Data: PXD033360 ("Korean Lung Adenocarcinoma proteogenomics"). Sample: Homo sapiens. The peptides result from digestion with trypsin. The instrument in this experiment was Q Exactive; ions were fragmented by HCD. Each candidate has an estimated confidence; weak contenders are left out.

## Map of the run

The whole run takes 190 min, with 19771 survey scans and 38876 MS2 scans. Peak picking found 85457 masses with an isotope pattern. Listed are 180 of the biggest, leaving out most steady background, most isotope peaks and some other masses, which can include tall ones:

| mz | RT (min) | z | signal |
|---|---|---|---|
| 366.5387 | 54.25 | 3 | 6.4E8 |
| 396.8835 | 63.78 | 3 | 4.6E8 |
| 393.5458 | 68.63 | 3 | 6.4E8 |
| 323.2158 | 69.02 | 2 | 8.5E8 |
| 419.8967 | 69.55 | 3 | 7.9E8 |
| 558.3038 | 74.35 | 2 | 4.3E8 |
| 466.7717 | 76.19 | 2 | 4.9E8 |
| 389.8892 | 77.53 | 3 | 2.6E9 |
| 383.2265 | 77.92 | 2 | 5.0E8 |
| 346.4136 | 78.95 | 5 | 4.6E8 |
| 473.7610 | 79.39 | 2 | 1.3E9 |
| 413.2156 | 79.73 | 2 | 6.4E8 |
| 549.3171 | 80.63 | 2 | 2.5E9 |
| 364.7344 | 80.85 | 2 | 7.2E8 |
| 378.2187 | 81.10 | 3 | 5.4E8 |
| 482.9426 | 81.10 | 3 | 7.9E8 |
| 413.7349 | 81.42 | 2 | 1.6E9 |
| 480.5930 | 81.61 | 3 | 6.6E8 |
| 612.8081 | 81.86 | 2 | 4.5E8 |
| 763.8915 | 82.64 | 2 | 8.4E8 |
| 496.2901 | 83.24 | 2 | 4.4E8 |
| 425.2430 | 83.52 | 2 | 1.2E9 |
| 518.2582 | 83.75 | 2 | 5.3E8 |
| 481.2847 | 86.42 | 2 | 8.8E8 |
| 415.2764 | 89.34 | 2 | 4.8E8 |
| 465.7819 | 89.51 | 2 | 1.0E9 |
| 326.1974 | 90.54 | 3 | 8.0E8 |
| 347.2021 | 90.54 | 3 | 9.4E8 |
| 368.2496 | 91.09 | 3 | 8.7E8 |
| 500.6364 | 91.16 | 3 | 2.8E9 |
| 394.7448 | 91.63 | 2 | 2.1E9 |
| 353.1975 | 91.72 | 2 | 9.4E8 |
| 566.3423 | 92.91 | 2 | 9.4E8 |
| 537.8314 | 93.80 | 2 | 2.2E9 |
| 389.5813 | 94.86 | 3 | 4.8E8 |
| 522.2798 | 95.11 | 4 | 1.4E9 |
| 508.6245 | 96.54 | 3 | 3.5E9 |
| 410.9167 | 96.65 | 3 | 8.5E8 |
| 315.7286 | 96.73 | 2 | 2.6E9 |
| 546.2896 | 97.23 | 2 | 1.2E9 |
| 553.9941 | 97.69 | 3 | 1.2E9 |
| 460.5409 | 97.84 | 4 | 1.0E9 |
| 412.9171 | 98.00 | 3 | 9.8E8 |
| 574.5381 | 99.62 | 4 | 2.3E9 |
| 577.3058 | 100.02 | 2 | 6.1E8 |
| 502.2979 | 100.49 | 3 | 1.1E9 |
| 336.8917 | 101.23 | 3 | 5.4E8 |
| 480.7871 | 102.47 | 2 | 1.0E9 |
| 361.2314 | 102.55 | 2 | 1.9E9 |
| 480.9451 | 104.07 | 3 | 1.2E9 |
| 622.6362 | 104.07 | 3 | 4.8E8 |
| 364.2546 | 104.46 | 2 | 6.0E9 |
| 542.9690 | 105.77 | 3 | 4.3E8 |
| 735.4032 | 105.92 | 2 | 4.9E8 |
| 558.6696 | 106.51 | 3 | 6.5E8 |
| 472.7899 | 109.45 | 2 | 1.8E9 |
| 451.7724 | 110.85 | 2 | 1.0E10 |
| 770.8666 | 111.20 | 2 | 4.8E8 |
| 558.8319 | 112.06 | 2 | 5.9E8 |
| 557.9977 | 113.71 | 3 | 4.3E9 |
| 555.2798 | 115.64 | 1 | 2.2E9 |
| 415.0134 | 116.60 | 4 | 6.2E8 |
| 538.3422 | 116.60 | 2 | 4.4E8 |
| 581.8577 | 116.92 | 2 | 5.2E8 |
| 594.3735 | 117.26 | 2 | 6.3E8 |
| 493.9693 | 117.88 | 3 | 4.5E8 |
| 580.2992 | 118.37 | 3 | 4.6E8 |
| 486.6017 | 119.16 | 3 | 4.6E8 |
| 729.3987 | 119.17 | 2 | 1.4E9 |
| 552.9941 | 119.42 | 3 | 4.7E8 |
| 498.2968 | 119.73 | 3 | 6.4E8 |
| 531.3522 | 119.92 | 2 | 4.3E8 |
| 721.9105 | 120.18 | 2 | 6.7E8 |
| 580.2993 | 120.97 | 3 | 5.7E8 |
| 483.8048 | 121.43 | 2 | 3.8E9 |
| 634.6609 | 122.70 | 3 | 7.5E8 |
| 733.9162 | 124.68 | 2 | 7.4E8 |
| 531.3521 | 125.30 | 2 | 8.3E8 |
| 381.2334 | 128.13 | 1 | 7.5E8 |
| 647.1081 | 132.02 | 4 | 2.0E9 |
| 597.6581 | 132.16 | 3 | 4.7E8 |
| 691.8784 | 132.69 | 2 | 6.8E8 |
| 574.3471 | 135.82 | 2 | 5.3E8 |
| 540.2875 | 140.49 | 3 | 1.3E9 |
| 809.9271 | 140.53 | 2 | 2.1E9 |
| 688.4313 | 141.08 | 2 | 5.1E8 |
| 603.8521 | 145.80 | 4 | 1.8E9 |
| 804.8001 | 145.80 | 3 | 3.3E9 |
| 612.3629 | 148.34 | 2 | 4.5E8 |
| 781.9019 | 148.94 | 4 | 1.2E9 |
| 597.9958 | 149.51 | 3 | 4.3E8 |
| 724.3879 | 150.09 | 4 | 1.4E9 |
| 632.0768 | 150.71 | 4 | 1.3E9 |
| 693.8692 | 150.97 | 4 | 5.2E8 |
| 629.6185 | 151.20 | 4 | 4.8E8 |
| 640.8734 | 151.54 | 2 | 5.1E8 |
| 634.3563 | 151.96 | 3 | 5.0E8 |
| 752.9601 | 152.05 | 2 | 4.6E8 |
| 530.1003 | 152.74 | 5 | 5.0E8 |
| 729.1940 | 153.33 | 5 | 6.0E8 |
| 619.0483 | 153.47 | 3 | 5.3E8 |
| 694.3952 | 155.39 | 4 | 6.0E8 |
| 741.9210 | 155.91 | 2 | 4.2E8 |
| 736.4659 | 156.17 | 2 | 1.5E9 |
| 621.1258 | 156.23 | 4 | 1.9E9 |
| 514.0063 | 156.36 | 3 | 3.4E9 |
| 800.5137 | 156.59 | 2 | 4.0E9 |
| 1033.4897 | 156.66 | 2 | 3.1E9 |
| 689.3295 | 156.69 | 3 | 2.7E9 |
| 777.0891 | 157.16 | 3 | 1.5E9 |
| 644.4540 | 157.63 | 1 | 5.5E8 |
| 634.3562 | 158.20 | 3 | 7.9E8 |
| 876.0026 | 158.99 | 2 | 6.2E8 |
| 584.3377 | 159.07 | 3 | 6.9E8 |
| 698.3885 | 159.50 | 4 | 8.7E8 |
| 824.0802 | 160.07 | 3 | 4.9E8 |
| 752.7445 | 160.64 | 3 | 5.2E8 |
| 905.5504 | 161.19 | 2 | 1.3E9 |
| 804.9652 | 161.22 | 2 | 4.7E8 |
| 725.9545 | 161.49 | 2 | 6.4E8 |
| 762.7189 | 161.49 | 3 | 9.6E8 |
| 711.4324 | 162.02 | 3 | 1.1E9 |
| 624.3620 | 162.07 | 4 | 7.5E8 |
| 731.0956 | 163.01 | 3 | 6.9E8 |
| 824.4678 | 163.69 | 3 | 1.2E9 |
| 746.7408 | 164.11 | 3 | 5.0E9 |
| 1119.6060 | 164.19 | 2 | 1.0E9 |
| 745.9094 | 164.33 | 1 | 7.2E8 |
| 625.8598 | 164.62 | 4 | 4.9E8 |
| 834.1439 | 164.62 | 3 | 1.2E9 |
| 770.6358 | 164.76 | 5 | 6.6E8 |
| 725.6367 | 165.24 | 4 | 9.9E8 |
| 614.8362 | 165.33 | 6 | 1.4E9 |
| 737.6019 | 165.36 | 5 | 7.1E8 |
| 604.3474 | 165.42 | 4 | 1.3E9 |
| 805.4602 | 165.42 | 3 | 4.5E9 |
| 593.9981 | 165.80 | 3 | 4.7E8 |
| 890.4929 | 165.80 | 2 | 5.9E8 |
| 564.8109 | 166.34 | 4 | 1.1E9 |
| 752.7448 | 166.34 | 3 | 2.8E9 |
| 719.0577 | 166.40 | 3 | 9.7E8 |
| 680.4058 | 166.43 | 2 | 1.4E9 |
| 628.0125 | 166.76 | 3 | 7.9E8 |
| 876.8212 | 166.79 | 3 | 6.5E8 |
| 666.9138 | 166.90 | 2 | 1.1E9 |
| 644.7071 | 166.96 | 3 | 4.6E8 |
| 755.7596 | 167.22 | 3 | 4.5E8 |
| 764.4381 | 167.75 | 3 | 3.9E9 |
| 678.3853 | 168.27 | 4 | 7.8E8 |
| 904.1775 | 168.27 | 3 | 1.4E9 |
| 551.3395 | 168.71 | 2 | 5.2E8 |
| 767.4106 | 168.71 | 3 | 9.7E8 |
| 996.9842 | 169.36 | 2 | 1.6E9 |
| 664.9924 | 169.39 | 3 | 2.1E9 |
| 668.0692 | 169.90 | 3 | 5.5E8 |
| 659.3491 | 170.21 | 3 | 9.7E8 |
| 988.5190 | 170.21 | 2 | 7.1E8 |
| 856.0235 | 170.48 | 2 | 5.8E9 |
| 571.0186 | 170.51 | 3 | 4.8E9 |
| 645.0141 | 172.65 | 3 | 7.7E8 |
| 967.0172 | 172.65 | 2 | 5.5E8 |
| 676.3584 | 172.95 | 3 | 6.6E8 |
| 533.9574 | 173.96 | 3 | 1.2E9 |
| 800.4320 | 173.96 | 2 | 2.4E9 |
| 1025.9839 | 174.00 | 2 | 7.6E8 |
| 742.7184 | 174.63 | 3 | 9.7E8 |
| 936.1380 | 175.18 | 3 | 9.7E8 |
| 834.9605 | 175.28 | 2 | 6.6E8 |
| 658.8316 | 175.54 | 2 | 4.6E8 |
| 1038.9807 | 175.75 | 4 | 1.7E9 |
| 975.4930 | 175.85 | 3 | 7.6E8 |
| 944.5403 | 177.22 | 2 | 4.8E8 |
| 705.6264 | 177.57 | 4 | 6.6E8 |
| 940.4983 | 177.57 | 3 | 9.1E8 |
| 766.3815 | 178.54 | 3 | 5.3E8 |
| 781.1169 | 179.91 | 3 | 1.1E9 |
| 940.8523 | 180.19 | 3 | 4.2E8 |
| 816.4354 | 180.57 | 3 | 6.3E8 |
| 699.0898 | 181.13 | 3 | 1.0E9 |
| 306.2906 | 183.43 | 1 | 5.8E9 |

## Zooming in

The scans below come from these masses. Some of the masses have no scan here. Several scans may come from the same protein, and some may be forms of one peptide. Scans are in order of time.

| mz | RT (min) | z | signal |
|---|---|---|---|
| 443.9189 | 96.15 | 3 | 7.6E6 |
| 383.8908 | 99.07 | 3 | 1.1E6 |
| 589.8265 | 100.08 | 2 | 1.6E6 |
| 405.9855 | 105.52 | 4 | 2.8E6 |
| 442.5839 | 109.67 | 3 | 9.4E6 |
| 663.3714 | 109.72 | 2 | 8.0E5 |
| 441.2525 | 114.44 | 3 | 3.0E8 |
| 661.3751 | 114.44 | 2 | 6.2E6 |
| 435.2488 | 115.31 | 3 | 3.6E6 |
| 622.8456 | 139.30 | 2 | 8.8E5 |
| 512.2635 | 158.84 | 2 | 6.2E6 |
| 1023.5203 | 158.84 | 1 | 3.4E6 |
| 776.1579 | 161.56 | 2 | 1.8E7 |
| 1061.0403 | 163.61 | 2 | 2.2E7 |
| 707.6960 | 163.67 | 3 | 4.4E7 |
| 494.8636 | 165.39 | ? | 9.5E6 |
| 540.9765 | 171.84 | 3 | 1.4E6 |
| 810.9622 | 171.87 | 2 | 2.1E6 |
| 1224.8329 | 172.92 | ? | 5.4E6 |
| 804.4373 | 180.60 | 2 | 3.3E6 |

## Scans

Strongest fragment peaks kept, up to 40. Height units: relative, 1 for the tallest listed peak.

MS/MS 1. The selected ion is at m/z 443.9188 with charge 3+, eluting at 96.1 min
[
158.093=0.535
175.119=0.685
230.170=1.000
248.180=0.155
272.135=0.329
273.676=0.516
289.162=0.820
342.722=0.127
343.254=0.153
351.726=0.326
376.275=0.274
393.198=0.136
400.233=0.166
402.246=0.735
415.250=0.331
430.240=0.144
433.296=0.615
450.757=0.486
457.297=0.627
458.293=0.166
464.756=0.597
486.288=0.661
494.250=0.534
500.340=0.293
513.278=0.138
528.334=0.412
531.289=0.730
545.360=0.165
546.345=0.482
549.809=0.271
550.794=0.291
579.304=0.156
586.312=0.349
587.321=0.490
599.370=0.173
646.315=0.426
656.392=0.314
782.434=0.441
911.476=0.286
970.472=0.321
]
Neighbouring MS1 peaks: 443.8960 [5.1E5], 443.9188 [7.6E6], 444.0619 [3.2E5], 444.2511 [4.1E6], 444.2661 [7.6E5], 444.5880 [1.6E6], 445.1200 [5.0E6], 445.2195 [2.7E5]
Ion assignments: y1 +R at 175.12, y3 +GG at 289.16, y4 +L at 402.25, y5 +E at 531.29, y6 +D at 646.32, y10++ at 494.25, b1 +[TMT6plex]-L at 343.25, b3 +GG at 457.30, b4 +A at 528.33, b5++ +R at 342.72, b6++ +D at 400.23, b7++ +E at 464.76, b9++ +LG at 549.81, y1-NH3 at 158.09, y3-NH3 at 272.14, y5-H2O at 513.28, y7-NH3++ at 393.20, y10-NH3 at 970.47, b6-NH3 at 782.43, b7-NH3 at 911.48, a4 at 500.34, whole tag at 230.17
Ranking:
- [TMT6plex]-LGGARDELGGR, probability 0.99

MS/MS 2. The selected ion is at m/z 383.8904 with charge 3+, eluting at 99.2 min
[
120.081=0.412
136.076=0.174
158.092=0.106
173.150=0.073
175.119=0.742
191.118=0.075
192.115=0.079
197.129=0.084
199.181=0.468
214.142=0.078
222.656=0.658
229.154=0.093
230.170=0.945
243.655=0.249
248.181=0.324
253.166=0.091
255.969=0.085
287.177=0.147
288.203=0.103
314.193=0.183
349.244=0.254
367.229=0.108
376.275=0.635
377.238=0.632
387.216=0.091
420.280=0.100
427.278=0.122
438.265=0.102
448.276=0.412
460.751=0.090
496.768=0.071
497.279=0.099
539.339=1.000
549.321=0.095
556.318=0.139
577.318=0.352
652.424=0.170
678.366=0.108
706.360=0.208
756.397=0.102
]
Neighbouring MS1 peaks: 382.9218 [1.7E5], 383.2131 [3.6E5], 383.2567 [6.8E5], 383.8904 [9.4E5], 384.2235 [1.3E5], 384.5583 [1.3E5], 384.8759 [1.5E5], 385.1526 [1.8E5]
Ion assignments: y1 +R at 175.12, y3++ +IR at 222.66, y4++ +E at 287.18, y6++ +AE at 387.22, b1 +[TMT6plex]-F at 377.24, b2 +A at 448.28, b3 +E at 577.32, b4 +E at 706.36, y1-NH3 at 158.09, y2-NH3 at 314.19, y3-NH3 at 427.28, y3-NH3++ at 214.14, y4-NH3 at 556.32, y6-NH3 at 756.40, a1 at 349.24, a2 at 420.28, a3 at 549.32, a4 at 678.37, immonium F at 120.08, whole tag at 230.17
Ranking:
- [TMT6plex]-FAEEIRR, probability 0.99

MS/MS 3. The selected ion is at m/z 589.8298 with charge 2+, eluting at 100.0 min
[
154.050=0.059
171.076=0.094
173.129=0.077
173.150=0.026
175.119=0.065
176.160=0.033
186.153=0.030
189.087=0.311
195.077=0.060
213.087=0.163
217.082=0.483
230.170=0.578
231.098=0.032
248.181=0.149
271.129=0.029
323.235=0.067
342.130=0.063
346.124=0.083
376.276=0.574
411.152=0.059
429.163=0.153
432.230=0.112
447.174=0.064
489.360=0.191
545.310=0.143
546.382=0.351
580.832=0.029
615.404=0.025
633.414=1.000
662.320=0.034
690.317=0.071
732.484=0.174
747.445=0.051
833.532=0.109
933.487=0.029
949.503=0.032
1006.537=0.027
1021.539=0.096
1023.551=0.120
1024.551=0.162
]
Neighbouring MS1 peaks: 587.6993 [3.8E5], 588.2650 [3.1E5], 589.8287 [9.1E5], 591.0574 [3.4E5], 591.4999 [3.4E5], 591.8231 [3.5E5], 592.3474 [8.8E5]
Ion assignments: y1 +K[TMT6plex] at 376.28, y2 +L at 489.36, y3 +G at 546.38, y4 +S at 633.41, y5 +V at 732.48, y6 +T at 833.53, b2 +SE at 217.08, b3 +E at 346.12, b4 +T at 447.17, y4-H2O at 615.40, b4-H2O at 429.16, a2 at 189.09, int ET-H2O at 213.09, int ET at 231.10, whole tag at 230.17
Ranking:
- SEETVSGLK[TMT6plex], probability 0.90

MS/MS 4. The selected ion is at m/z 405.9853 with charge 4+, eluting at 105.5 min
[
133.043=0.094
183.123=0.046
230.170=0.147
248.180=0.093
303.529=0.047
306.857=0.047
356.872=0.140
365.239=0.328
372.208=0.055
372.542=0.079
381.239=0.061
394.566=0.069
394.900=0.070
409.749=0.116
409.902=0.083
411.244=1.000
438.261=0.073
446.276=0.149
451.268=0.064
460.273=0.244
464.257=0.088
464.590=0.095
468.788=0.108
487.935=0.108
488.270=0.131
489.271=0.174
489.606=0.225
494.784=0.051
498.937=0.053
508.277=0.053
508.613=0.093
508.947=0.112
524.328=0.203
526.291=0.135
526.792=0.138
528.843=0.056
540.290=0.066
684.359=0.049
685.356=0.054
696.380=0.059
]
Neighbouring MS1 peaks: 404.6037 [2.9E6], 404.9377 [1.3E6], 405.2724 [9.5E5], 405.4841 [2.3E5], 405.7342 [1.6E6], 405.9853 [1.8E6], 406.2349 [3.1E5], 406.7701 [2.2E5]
Ion assignments: -
Ranking: no reliable match

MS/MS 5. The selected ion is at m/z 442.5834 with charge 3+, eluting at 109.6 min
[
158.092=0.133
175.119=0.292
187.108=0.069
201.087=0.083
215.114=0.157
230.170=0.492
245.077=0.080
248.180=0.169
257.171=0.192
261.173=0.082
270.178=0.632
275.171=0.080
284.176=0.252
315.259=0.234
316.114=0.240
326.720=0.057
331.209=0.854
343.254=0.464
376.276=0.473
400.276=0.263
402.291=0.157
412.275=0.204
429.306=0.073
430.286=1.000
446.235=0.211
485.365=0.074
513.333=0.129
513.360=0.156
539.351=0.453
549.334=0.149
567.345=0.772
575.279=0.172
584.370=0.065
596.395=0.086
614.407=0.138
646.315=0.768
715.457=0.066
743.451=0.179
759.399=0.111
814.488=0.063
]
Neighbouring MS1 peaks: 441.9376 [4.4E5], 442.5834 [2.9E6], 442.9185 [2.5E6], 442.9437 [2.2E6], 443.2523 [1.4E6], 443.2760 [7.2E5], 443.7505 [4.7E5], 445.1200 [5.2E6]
Ion assignments: y1 +R at 175.12, y3 +VG at 331.21, y4 +D at 446.24, y5 +E at 575.28, y6 +A at 646.32, y7 +I at 759.40, b1 +[TMT6plex]-L at 343.25, b2 +S at 430.29, b3 +H at 567.35, b3++ at 284.18, y1-NH3 at 158.09, y2-NH3 at 215.11, b2-H2O at 412.28, b3-H2O at 549.33, b3-H2O++ at 275.17, a1 at 315.26, a2 at 402.29, a3 at 539.35, int AE at 201.09, int ED at 245.08, int AED at 316.11, whole tag at 230.17
Ranking:
- [TMT6plex]-LSHIAEDVGR, probability 0.99
Looks chimeric with: [TMT6plex]-LGLTEAHK[TMT6plex] (3+, m/z 442.94): y1 at 376.28, b2 at 400.28, y2 at 513.33, b3 at 513.36, y3 at 584.37, b4 at 614.41, b5 at 743.45, b6 at 814.49

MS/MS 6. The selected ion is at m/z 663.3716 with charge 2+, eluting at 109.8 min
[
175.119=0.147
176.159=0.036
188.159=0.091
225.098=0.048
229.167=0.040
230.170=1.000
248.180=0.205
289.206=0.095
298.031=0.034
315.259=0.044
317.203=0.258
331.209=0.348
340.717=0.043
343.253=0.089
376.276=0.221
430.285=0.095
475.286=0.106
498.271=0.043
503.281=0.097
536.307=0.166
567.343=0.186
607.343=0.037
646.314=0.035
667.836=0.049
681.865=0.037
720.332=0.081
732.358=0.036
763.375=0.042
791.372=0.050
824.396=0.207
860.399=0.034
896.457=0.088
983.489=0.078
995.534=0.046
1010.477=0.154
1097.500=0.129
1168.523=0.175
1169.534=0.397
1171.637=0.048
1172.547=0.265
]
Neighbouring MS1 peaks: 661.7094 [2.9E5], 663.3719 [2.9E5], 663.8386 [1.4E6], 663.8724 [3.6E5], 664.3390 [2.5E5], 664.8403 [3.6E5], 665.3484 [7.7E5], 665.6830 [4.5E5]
Same neutral mass as scan 5, in a different charge state and at about the same time. Shared peaks include scan 5's b1, b2, b3, y1, y3 and y6.
Ion assignments: y1 +R at 175.12, y3 +VG at 331.21, y6 +AED at 646.31, y8 +HI at 896.46, y9 +S at 983.49, b1 +[TMT6plex]-L at 343.25, b2 +S at 430.29, b3 +H at 567.34, b7 at 995.53, b7++ at 498.27, a1 at 315.26, whole tag at 230.17
Ranking:
- [TMT6plex]-LSHIAEDVGR, probability 0.99
Looks chimeric with: [TMT6plex]-SWC[Carbamidomethyl]GAC[Carbamidomethyl]K[TMT6plex] (2+, m/z 663.84): y1 at 376.28, b2 at 503.28, y2 at 536.31, y3 at 607.34, b4 at 720.33, b5 at 791.37, y5 at 824.40, y6 at 1010.48

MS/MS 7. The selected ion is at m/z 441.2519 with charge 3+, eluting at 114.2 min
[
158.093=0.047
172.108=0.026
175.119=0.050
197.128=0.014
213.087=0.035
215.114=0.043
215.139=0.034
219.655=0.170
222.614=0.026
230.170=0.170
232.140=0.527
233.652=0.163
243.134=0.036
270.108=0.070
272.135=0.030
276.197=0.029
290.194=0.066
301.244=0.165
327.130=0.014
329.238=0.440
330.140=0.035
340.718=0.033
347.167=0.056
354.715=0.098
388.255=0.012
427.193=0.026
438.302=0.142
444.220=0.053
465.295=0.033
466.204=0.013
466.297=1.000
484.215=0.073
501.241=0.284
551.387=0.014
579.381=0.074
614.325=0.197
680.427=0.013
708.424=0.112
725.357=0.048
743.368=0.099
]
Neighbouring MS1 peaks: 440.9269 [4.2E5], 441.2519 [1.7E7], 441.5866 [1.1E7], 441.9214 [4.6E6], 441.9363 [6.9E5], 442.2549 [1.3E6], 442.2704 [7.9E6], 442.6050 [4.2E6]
Ion assignments: y1 +R at 175.12, y2 +G at 232.14, y3 +D at 347.17, y4 +P at 444.22, y4++ at 222.61, y5 +G at 501.24, y6 +I at 614.33, y7 +E at 743.37, b1 +[TMT6plex]-V at 329.24, b2 +H at 466.30, b2++ at 233.65, b3 +I at 579.38, b3++ at 290.19, b4 +E at 708.42, b4++ at 354.72, y1-NH3 at 158.09, y2-NH3 at 215.11, y3-NH3 at 330.14, y4-NH3 at 427.19, y5-NH3 at 484.22, y7-H2O at 725.36, a1 at 301.24, a2 at 438.30, a3 at 551.39, a4 at 680.43, int PD at 213.09, int IE-CO at 215.14, int IE at 243.13, int GPD at 270.11, int GPDG at 327.13, whole tag at 230.17
Ranking:
- [TMT6plex]-VHIEIGPDGR, probability 0.99

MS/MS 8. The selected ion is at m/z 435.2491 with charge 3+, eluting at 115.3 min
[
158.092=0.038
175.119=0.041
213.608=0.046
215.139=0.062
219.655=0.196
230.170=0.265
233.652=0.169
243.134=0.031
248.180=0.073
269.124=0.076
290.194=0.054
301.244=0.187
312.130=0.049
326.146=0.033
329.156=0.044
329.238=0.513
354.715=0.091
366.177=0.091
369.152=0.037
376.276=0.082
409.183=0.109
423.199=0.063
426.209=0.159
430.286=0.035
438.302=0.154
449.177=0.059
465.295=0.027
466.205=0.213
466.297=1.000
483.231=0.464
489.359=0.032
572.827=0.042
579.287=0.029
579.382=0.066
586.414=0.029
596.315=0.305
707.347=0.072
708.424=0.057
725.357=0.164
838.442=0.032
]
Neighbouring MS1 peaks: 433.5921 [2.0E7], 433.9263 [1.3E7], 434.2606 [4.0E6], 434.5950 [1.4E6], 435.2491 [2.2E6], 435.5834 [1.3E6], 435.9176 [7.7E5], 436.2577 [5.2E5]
Relative to scan 7, this peptide measures about 18.01 Da lighter. Recurring here: that scan's b1, b2, b2++, b3, b3++, b4, b4++ and y1. Shifted by that mass, divided by the ion's charge: scan 7's y3 to 329.16, y4 to 426.21, y4++ to 213.61, y5 to 483.23, y6 to 596.32.
Ion assignments: y1 +R at 175.12, y3 +D[Dehydrated]G at 329.16, y4 +P at 426.21, y4++ at 213.61, y5 +G at 483.23, y6 +I at 596.32, y7 +E at 725.36, y8 +I at 838.44, b1 +[TMT6plex]-V at 329.24, b2 +H at 466.30, b2++ at 233.65, b3 +I at 579.38, b3++ at 290.19, b4 +E at 708.42, b4++ at 354.72, y1-NH3 at 158.09, y3-NH3 at 312.13, y4-NH3 at 409.18, y5-NH3 at 466.21, y6-NH3 at 579.29, y7-H2O at 707.35, a1 at 301.24, a2 at 438.30, int IE-CO at 215.14, int IE at 243.13, whole tag at 230.17
Ranking:
- [TMT6plex]-VHIEIGPD[Dehydrated]GR, probability 0.85

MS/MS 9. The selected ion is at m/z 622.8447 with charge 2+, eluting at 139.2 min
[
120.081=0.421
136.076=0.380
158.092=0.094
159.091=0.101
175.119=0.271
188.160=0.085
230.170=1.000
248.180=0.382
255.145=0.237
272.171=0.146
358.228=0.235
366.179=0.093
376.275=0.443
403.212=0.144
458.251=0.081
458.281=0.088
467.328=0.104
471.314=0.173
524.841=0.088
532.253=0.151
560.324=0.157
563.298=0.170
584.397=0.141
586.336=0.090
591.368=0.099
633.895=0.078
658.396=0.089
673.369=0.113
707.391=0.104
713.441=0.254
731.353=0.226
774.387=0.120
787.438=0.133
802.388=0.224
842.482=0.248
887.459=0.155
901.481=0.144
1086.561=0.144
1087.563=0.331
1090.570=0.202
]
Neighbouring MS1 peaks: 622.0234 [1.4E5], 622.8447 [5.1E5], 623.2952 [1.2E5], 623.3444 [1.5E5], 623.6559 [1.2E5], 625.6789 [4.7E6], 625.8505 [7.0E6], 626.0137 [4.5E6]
Ion assignments: y1 +R at 175.12, y2 +P at 272.17, y3 +M at 403.21, y4 +E at 532.25, y6 +LE at 774.39, y7 +L at 887.46, b1 +[TMT6plex]-Q at 358.23, b2 +L at 471.31, b3 +L at 584.40, b4 +E at 713.44, b5 +E at 842.48, y1-NH3 at 158.09, y2-NH3 at 255.15, whole tag at 230.17
Ranking:
- [TMT6plex]-QLLEEMPR, probability 0.99
Looks chimeric with: [TMT6plex]-TSPASLDFPESQK[TMT6plex] (3+, m/z 622.34): y1 at 376.28, b4 at 586.34, y3 at 591.37, b5 at 673.37, b7 at 901.48

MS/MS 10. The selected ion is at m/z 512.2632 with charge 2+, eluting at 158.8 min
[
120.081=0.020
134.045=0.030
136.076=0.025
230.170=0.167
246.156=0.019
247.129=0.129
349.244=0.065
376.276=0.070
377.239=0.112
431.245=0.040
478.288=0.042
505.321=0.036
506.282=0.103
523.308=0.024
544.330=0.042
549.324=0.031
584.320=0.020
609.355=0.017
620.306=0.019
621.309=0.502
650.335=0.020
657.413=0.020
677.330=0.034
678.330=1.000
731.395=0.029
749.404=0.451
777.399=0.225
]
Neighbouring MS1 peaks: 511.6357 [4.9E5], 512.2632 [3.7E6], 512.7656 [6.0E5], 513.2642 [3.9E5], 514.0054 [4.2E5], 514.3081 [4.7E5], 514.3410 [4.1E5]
Ion assignments: y1 +D at 134.05, y2 +L at 247.13, b1 +[TMT6plex]-F at 377.24, b2 +E at 506.28, b3 +D at 621.31, b4 +G at 678.33, b5 +V at 777.40, a1 at 349.24, a2 at 478.29, a4 at 650.34, a5 at 749.40, immonium F at 120.08, whole tag at 230.17
Ranking:
- [TMT6plex]-FEDGVLD, probability 0.99

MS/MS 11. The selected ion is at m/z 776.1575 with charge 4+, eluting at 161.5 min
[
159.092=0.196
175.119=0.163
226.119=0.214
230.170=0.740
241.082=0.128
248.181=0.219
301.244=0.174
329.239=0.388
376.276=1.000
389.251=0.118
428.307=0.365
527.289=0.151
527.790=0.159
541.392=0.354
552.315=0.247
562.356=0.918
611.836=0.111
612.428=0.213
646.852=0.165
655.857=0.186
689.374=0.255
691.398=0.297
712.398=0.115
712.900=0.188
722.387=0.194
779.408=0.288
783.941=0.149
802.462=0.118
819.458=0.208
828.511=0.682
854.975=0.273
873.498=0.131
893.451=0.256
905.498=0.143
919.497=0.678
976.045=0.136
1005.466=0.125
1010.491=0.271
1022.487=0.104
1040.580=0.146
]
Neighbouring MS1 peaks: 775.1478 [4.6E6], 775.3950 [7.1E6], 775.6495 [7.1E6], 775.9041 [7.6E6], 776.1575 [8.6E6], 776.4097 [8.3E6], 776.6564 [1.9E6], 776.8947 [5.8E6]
Ion assignments: y1 +K[TMT6plex] at 376.28, y2 +W at 562.36, y3 +C[Carbamidomethyl] at 722.39, y4 +G at 779.41, y5 +N at 893.45, y6 +E at 1022.49, b1 +[TMT6plex]-V at 329.24, b2 +V at 428.31, b3 +L at 541.39, b4 +A at 612.43, b6 +TD at 828.51, b8 +PD at 1040.58, b13++ at 783.94, b14++ +A at 819.46, b15++ +A at 854.98, b16++ +E at 919.50, b17++ +L at 976.05, y6-NH3 at 1005.47, a1 at 301.24, immonium W at 159.09, whole tag at 230.17
Ranking:
- [TMT6plex]-VVLATDPDADRLAAAELQENGC[Carbamidomethyl]WK[TMT6plex] at M+1, probability 0.95

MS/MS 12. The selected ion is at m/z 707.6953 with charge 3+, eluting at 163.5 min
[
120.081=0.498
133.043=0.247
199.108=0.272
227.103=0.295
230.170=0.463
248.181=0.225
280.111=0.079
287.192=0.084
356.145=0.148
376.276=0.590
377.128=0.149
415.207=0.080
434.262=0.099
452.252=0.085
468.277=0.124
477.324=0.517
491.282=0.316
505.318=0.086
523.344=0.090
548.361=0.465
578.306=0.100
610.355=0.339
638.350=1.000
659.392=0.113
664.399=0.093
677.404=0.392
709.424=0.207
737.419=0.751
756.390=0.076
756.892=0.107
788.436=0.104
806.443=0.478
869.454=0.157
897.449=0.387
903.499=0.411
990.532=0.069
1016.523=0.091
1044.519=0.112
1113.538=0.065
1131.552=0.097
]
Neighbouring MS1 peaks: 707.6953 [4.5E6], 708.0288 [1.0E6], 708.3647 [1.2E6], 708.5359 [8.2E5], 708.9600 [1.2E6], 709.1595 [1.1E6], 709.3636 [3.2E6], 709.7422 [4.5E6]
Ion assignments: y1 +K[TMT6plex] at 376.28, y2 +T at 477.32, y3 +A at 548.36, y4 +E at 677.40, y5 +E at 806.44, y6 +P at 903.50, y6++ at 452.25, y7 +S at 990.53, b1 +[TMT6plex]-G at 287.19, b2 +F at 434.26, b3 +G at 491.28, b4 +F at 638.35, b5 +V at 737.42, b6 +C[Carbamidomethyl] at 897.45, b7 +F at 1044.52, b8 +S at 1131.55, y4-H2O at 659.39, y5-H2O at 788.44, b8-H2O at 1113.54, a4 at 610.36, a5 at 709.42, a6 at 869.45, a7 at 1016.52, int PE-CO at 199.11, int PE at 227.10, int PEE at 356.15, immonium F at 120.08, immonium C(cam) at 133.04, whole tag at 230.17
Ranking:
- [TMT6plex]-GFGFVC[Carbamidomethyl]FSSPEEATK[TMT6plex], probability 0.99

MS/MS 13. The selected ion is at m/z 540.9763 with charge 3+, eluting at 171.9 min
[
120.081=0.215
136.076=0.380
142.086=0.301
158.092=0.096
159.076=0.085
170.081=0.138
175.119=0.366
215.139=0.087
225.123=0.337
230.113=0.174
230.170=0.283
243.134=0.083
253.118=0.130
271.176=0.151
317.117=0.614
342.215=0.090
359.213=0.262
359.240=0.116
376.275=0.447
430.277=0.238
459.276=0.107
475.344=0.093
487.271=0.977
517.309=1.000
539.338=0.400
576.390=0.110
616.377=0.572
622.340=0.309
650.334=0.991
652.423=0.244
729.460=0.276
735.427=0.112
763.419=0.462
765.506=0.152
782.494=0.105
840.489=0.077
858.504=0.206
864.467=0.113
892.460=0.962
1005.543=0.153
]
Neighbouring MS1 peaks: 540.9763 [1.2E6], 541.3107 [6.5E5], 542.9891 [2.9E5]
Ion assignments: y1 +R at 175.12, y3 +AL at 359.24, y4 +A at 430.28, y5 +S at 517.31, y6 +V at 616.38, y7 +L at 729.46, y8 +E at 858.50, b1 +[TMT6plex]-E at 359.21, b2 +Q at 487.27, b3 +Y at 650.33, b4 +L at 763.42, b5 +E at 892.46, b6 +L at 1005.54, y1-NH3 at 158.09, y2-NH3 at 271.18, y3-NH3 at 342.22, y8-H2O at 840.49, a2 at 459.28, a3 at 622.34, a4 at 735.43, a5 at 864.47, int SA at 159.08, int LE-CO at 215.14, int LE-H2O at 225.12, int SAA at 230.11, int LE at 243.13, immonium Y at 136.08, whole tag at 230.17
Ranking:
- [TMT6plex]-EQYLELVSAALR, probability 0.99

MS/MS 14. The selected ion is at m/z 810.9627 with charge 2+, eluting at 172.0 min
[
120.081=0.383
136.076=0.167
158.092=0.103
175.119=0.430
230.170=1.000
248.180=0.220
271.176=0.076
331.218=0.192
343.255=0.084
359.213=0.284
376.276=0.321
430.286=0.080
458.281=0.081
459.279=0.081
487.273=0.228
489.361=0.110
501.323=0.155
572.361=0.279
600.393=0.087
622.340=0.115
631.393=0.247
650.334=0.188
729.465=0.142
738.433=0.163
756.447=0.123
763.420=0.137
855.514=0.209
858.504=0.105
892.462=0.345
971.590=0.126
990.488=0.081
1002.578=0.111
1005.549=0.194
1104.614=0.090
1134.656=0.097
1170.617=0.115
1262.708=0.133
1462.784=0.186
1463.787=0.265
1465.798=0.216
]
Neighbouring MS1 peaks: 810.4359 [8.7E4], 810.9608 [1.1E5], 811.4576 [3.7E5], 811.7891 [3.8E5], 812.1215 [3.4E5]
The same neutral mass as scan 13, in a different charge state and at about the same time. The peaks in common include scan 13's b2, b3, b4, b5, b6, y1, y7 and y8.
Ion assignments: y1 +R at 175.12, y7 at 729.47, y8 +E at 858.50, y9 +L at 971.59, y10 +Y at 1134.66, y11 +Q at 1262.71, b1 +[TMT6plex]-E at 359.21, b2 +Q at 487.27, b3 +Y at 650.33, b4 +L at 763.42, b5 +E at 892.46, b6 +L at 1005.55, b7 +V at 1104.61, y1-NH3 at 158.09, y2-NH3 at 271.18, a1 at 331.22, a2 at 459.28, a3 at 622.34, immonium Y at 136.08, whole tag at 230.17
Ranking:
- [TMT6plex]-EQYLELVSAALR, probability 0.99

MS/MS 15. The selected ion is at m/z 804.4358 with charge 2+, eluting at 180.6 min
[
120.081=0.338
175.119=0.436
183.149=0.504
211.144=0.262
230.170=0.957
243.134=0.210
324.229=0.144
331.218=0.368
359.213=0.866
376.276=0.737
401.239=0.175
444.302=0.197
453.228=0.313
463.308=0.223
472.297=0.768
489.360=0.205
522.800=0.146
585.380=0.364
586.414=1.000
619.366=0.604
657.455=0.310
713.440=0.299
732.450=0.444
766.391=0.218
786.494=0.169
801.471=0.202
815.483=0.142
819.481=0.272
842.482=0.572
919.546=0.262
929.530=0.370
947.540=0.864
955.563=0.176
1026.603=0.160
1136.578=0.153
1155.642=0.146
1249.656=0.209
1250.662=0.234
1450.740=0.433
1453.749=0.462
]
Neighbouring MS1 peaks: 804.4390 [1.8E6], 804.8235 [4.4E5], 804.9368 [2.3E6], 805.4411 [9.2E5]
Ion assignments: y1 +R at 175.12, y3 +FM at 453.23, y6 +LAE at 766.39, y9 +LQE at 1136.58, y10 +L at 1249.66, b1 +[TMT6plex]-E at 359.21, b2 +L at 472.30, b3 +L at 585.38, b4 +Q at 713.44, b5 +E at 842.48, b6 +L at 955.56, b7 +A at 1026.60, b8 +E at 1155.64, a1 at 331.22, a2 at 444.30, immonium F at 120.08, whole tag at 230.17, y10 iso1 at 1250.66
Ranking:
- [TMT6plex]-ELLQELAEFMR, probability 0.99

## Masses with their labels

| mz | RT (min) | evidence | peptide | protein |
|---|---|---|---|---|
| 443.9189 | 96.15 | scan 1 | [TMT6plex]-LGGARDELGGR | CPSF1 |
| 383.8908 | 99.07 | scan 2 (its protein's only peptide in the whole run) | [TMT6plex]-FAEEIRR | PNPLA4 (rests on one peptide) |
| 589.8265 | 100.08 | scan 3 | SEETVSGLK[TMT6plex] | CPSF1 |
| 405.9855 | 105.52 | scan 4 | not assigned | - |
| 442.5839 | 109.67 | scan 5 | [TMT6plex]-LSHIAEDVGR | ARHGAP4 |
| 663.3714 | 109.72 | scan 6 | [TMT6plex]-LSHIAEDVGR | ARHGAP4 |
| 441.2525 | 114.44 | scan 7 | [TMT6plex]-VHIEIGPDGR | HNRNPH1 (or a close relative) |
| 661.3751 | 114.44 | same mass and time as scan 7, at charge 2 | [TMT6plex]-VHIEIGPDGR | HNRNPH1 (or a close relative) |
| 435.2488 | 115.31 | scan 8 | [TMT6plex]-VHIEIGPD[Dehydrated]GR | HNRNPH1 (or a close relative) |
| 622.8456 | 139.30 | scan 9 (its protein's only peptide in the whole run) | [TMT6plex]-QLLEEMPR | BIN3 (rests on one peptide) |
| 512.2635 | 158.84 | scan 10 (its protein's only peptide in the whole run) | [TMT6plex]-FEDGVLD | VTN (rests on one peptide) |
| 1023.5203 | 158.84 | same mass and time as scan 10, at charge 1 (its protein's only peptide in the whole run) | [TMT6plex]-FEDGVLD | VTN (rests on one peptide) |
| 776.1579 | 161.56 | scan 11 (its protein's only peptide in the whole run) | [TMT6plex]-VVLATDPDADRLAAAELQENGC[Carbamidomethyl]WK[TMT6plex] at M+1 | PGM2L1 (rests on one peptide) |
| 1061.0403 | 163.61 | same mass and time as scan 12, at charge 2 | [TMT6plex]-GFGFVC[Carbamidomethyl]FSSPEEATK[TMT6plex] | PABPC1 (or a close relative) |
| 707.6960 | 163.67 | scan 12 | [TMT6plex]-GFGFVC[Carbamidomethyl]FSSPEEATK[TMT6plex] | PABPC1 (or a close relative) |
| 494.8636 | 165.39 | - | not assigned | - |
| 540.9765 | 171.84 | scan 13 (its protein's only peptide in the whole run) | [TMT6plex]-EQYLELVSAALR | NOA1 (rests on one peptide) |
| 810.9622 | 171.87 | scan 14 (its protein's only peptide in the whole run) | [TMT6plex]-EQYLELVSAALR | NOA1 (rests on one peptide) |
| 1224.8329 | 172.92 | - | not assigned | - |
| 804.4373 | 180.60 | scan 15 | [TMT6plex]-ELLQELAEFMR | ARHGAP4 |

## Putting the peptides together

- Scans 1 and 3: 2 peptides of Cleavage and polyadenylation specificity factor subunit 1 (CPSF1, Q10570). These scans cover residues 714-724 and 1110-1118 of its 1443 residues.
- Scans 5, 6 and 15: 2 peptides of Rho GTPase-activating protein 4 (ARHGAP4, P98171). These scans cover residues 44-54 and 132-141 of its 946 residues.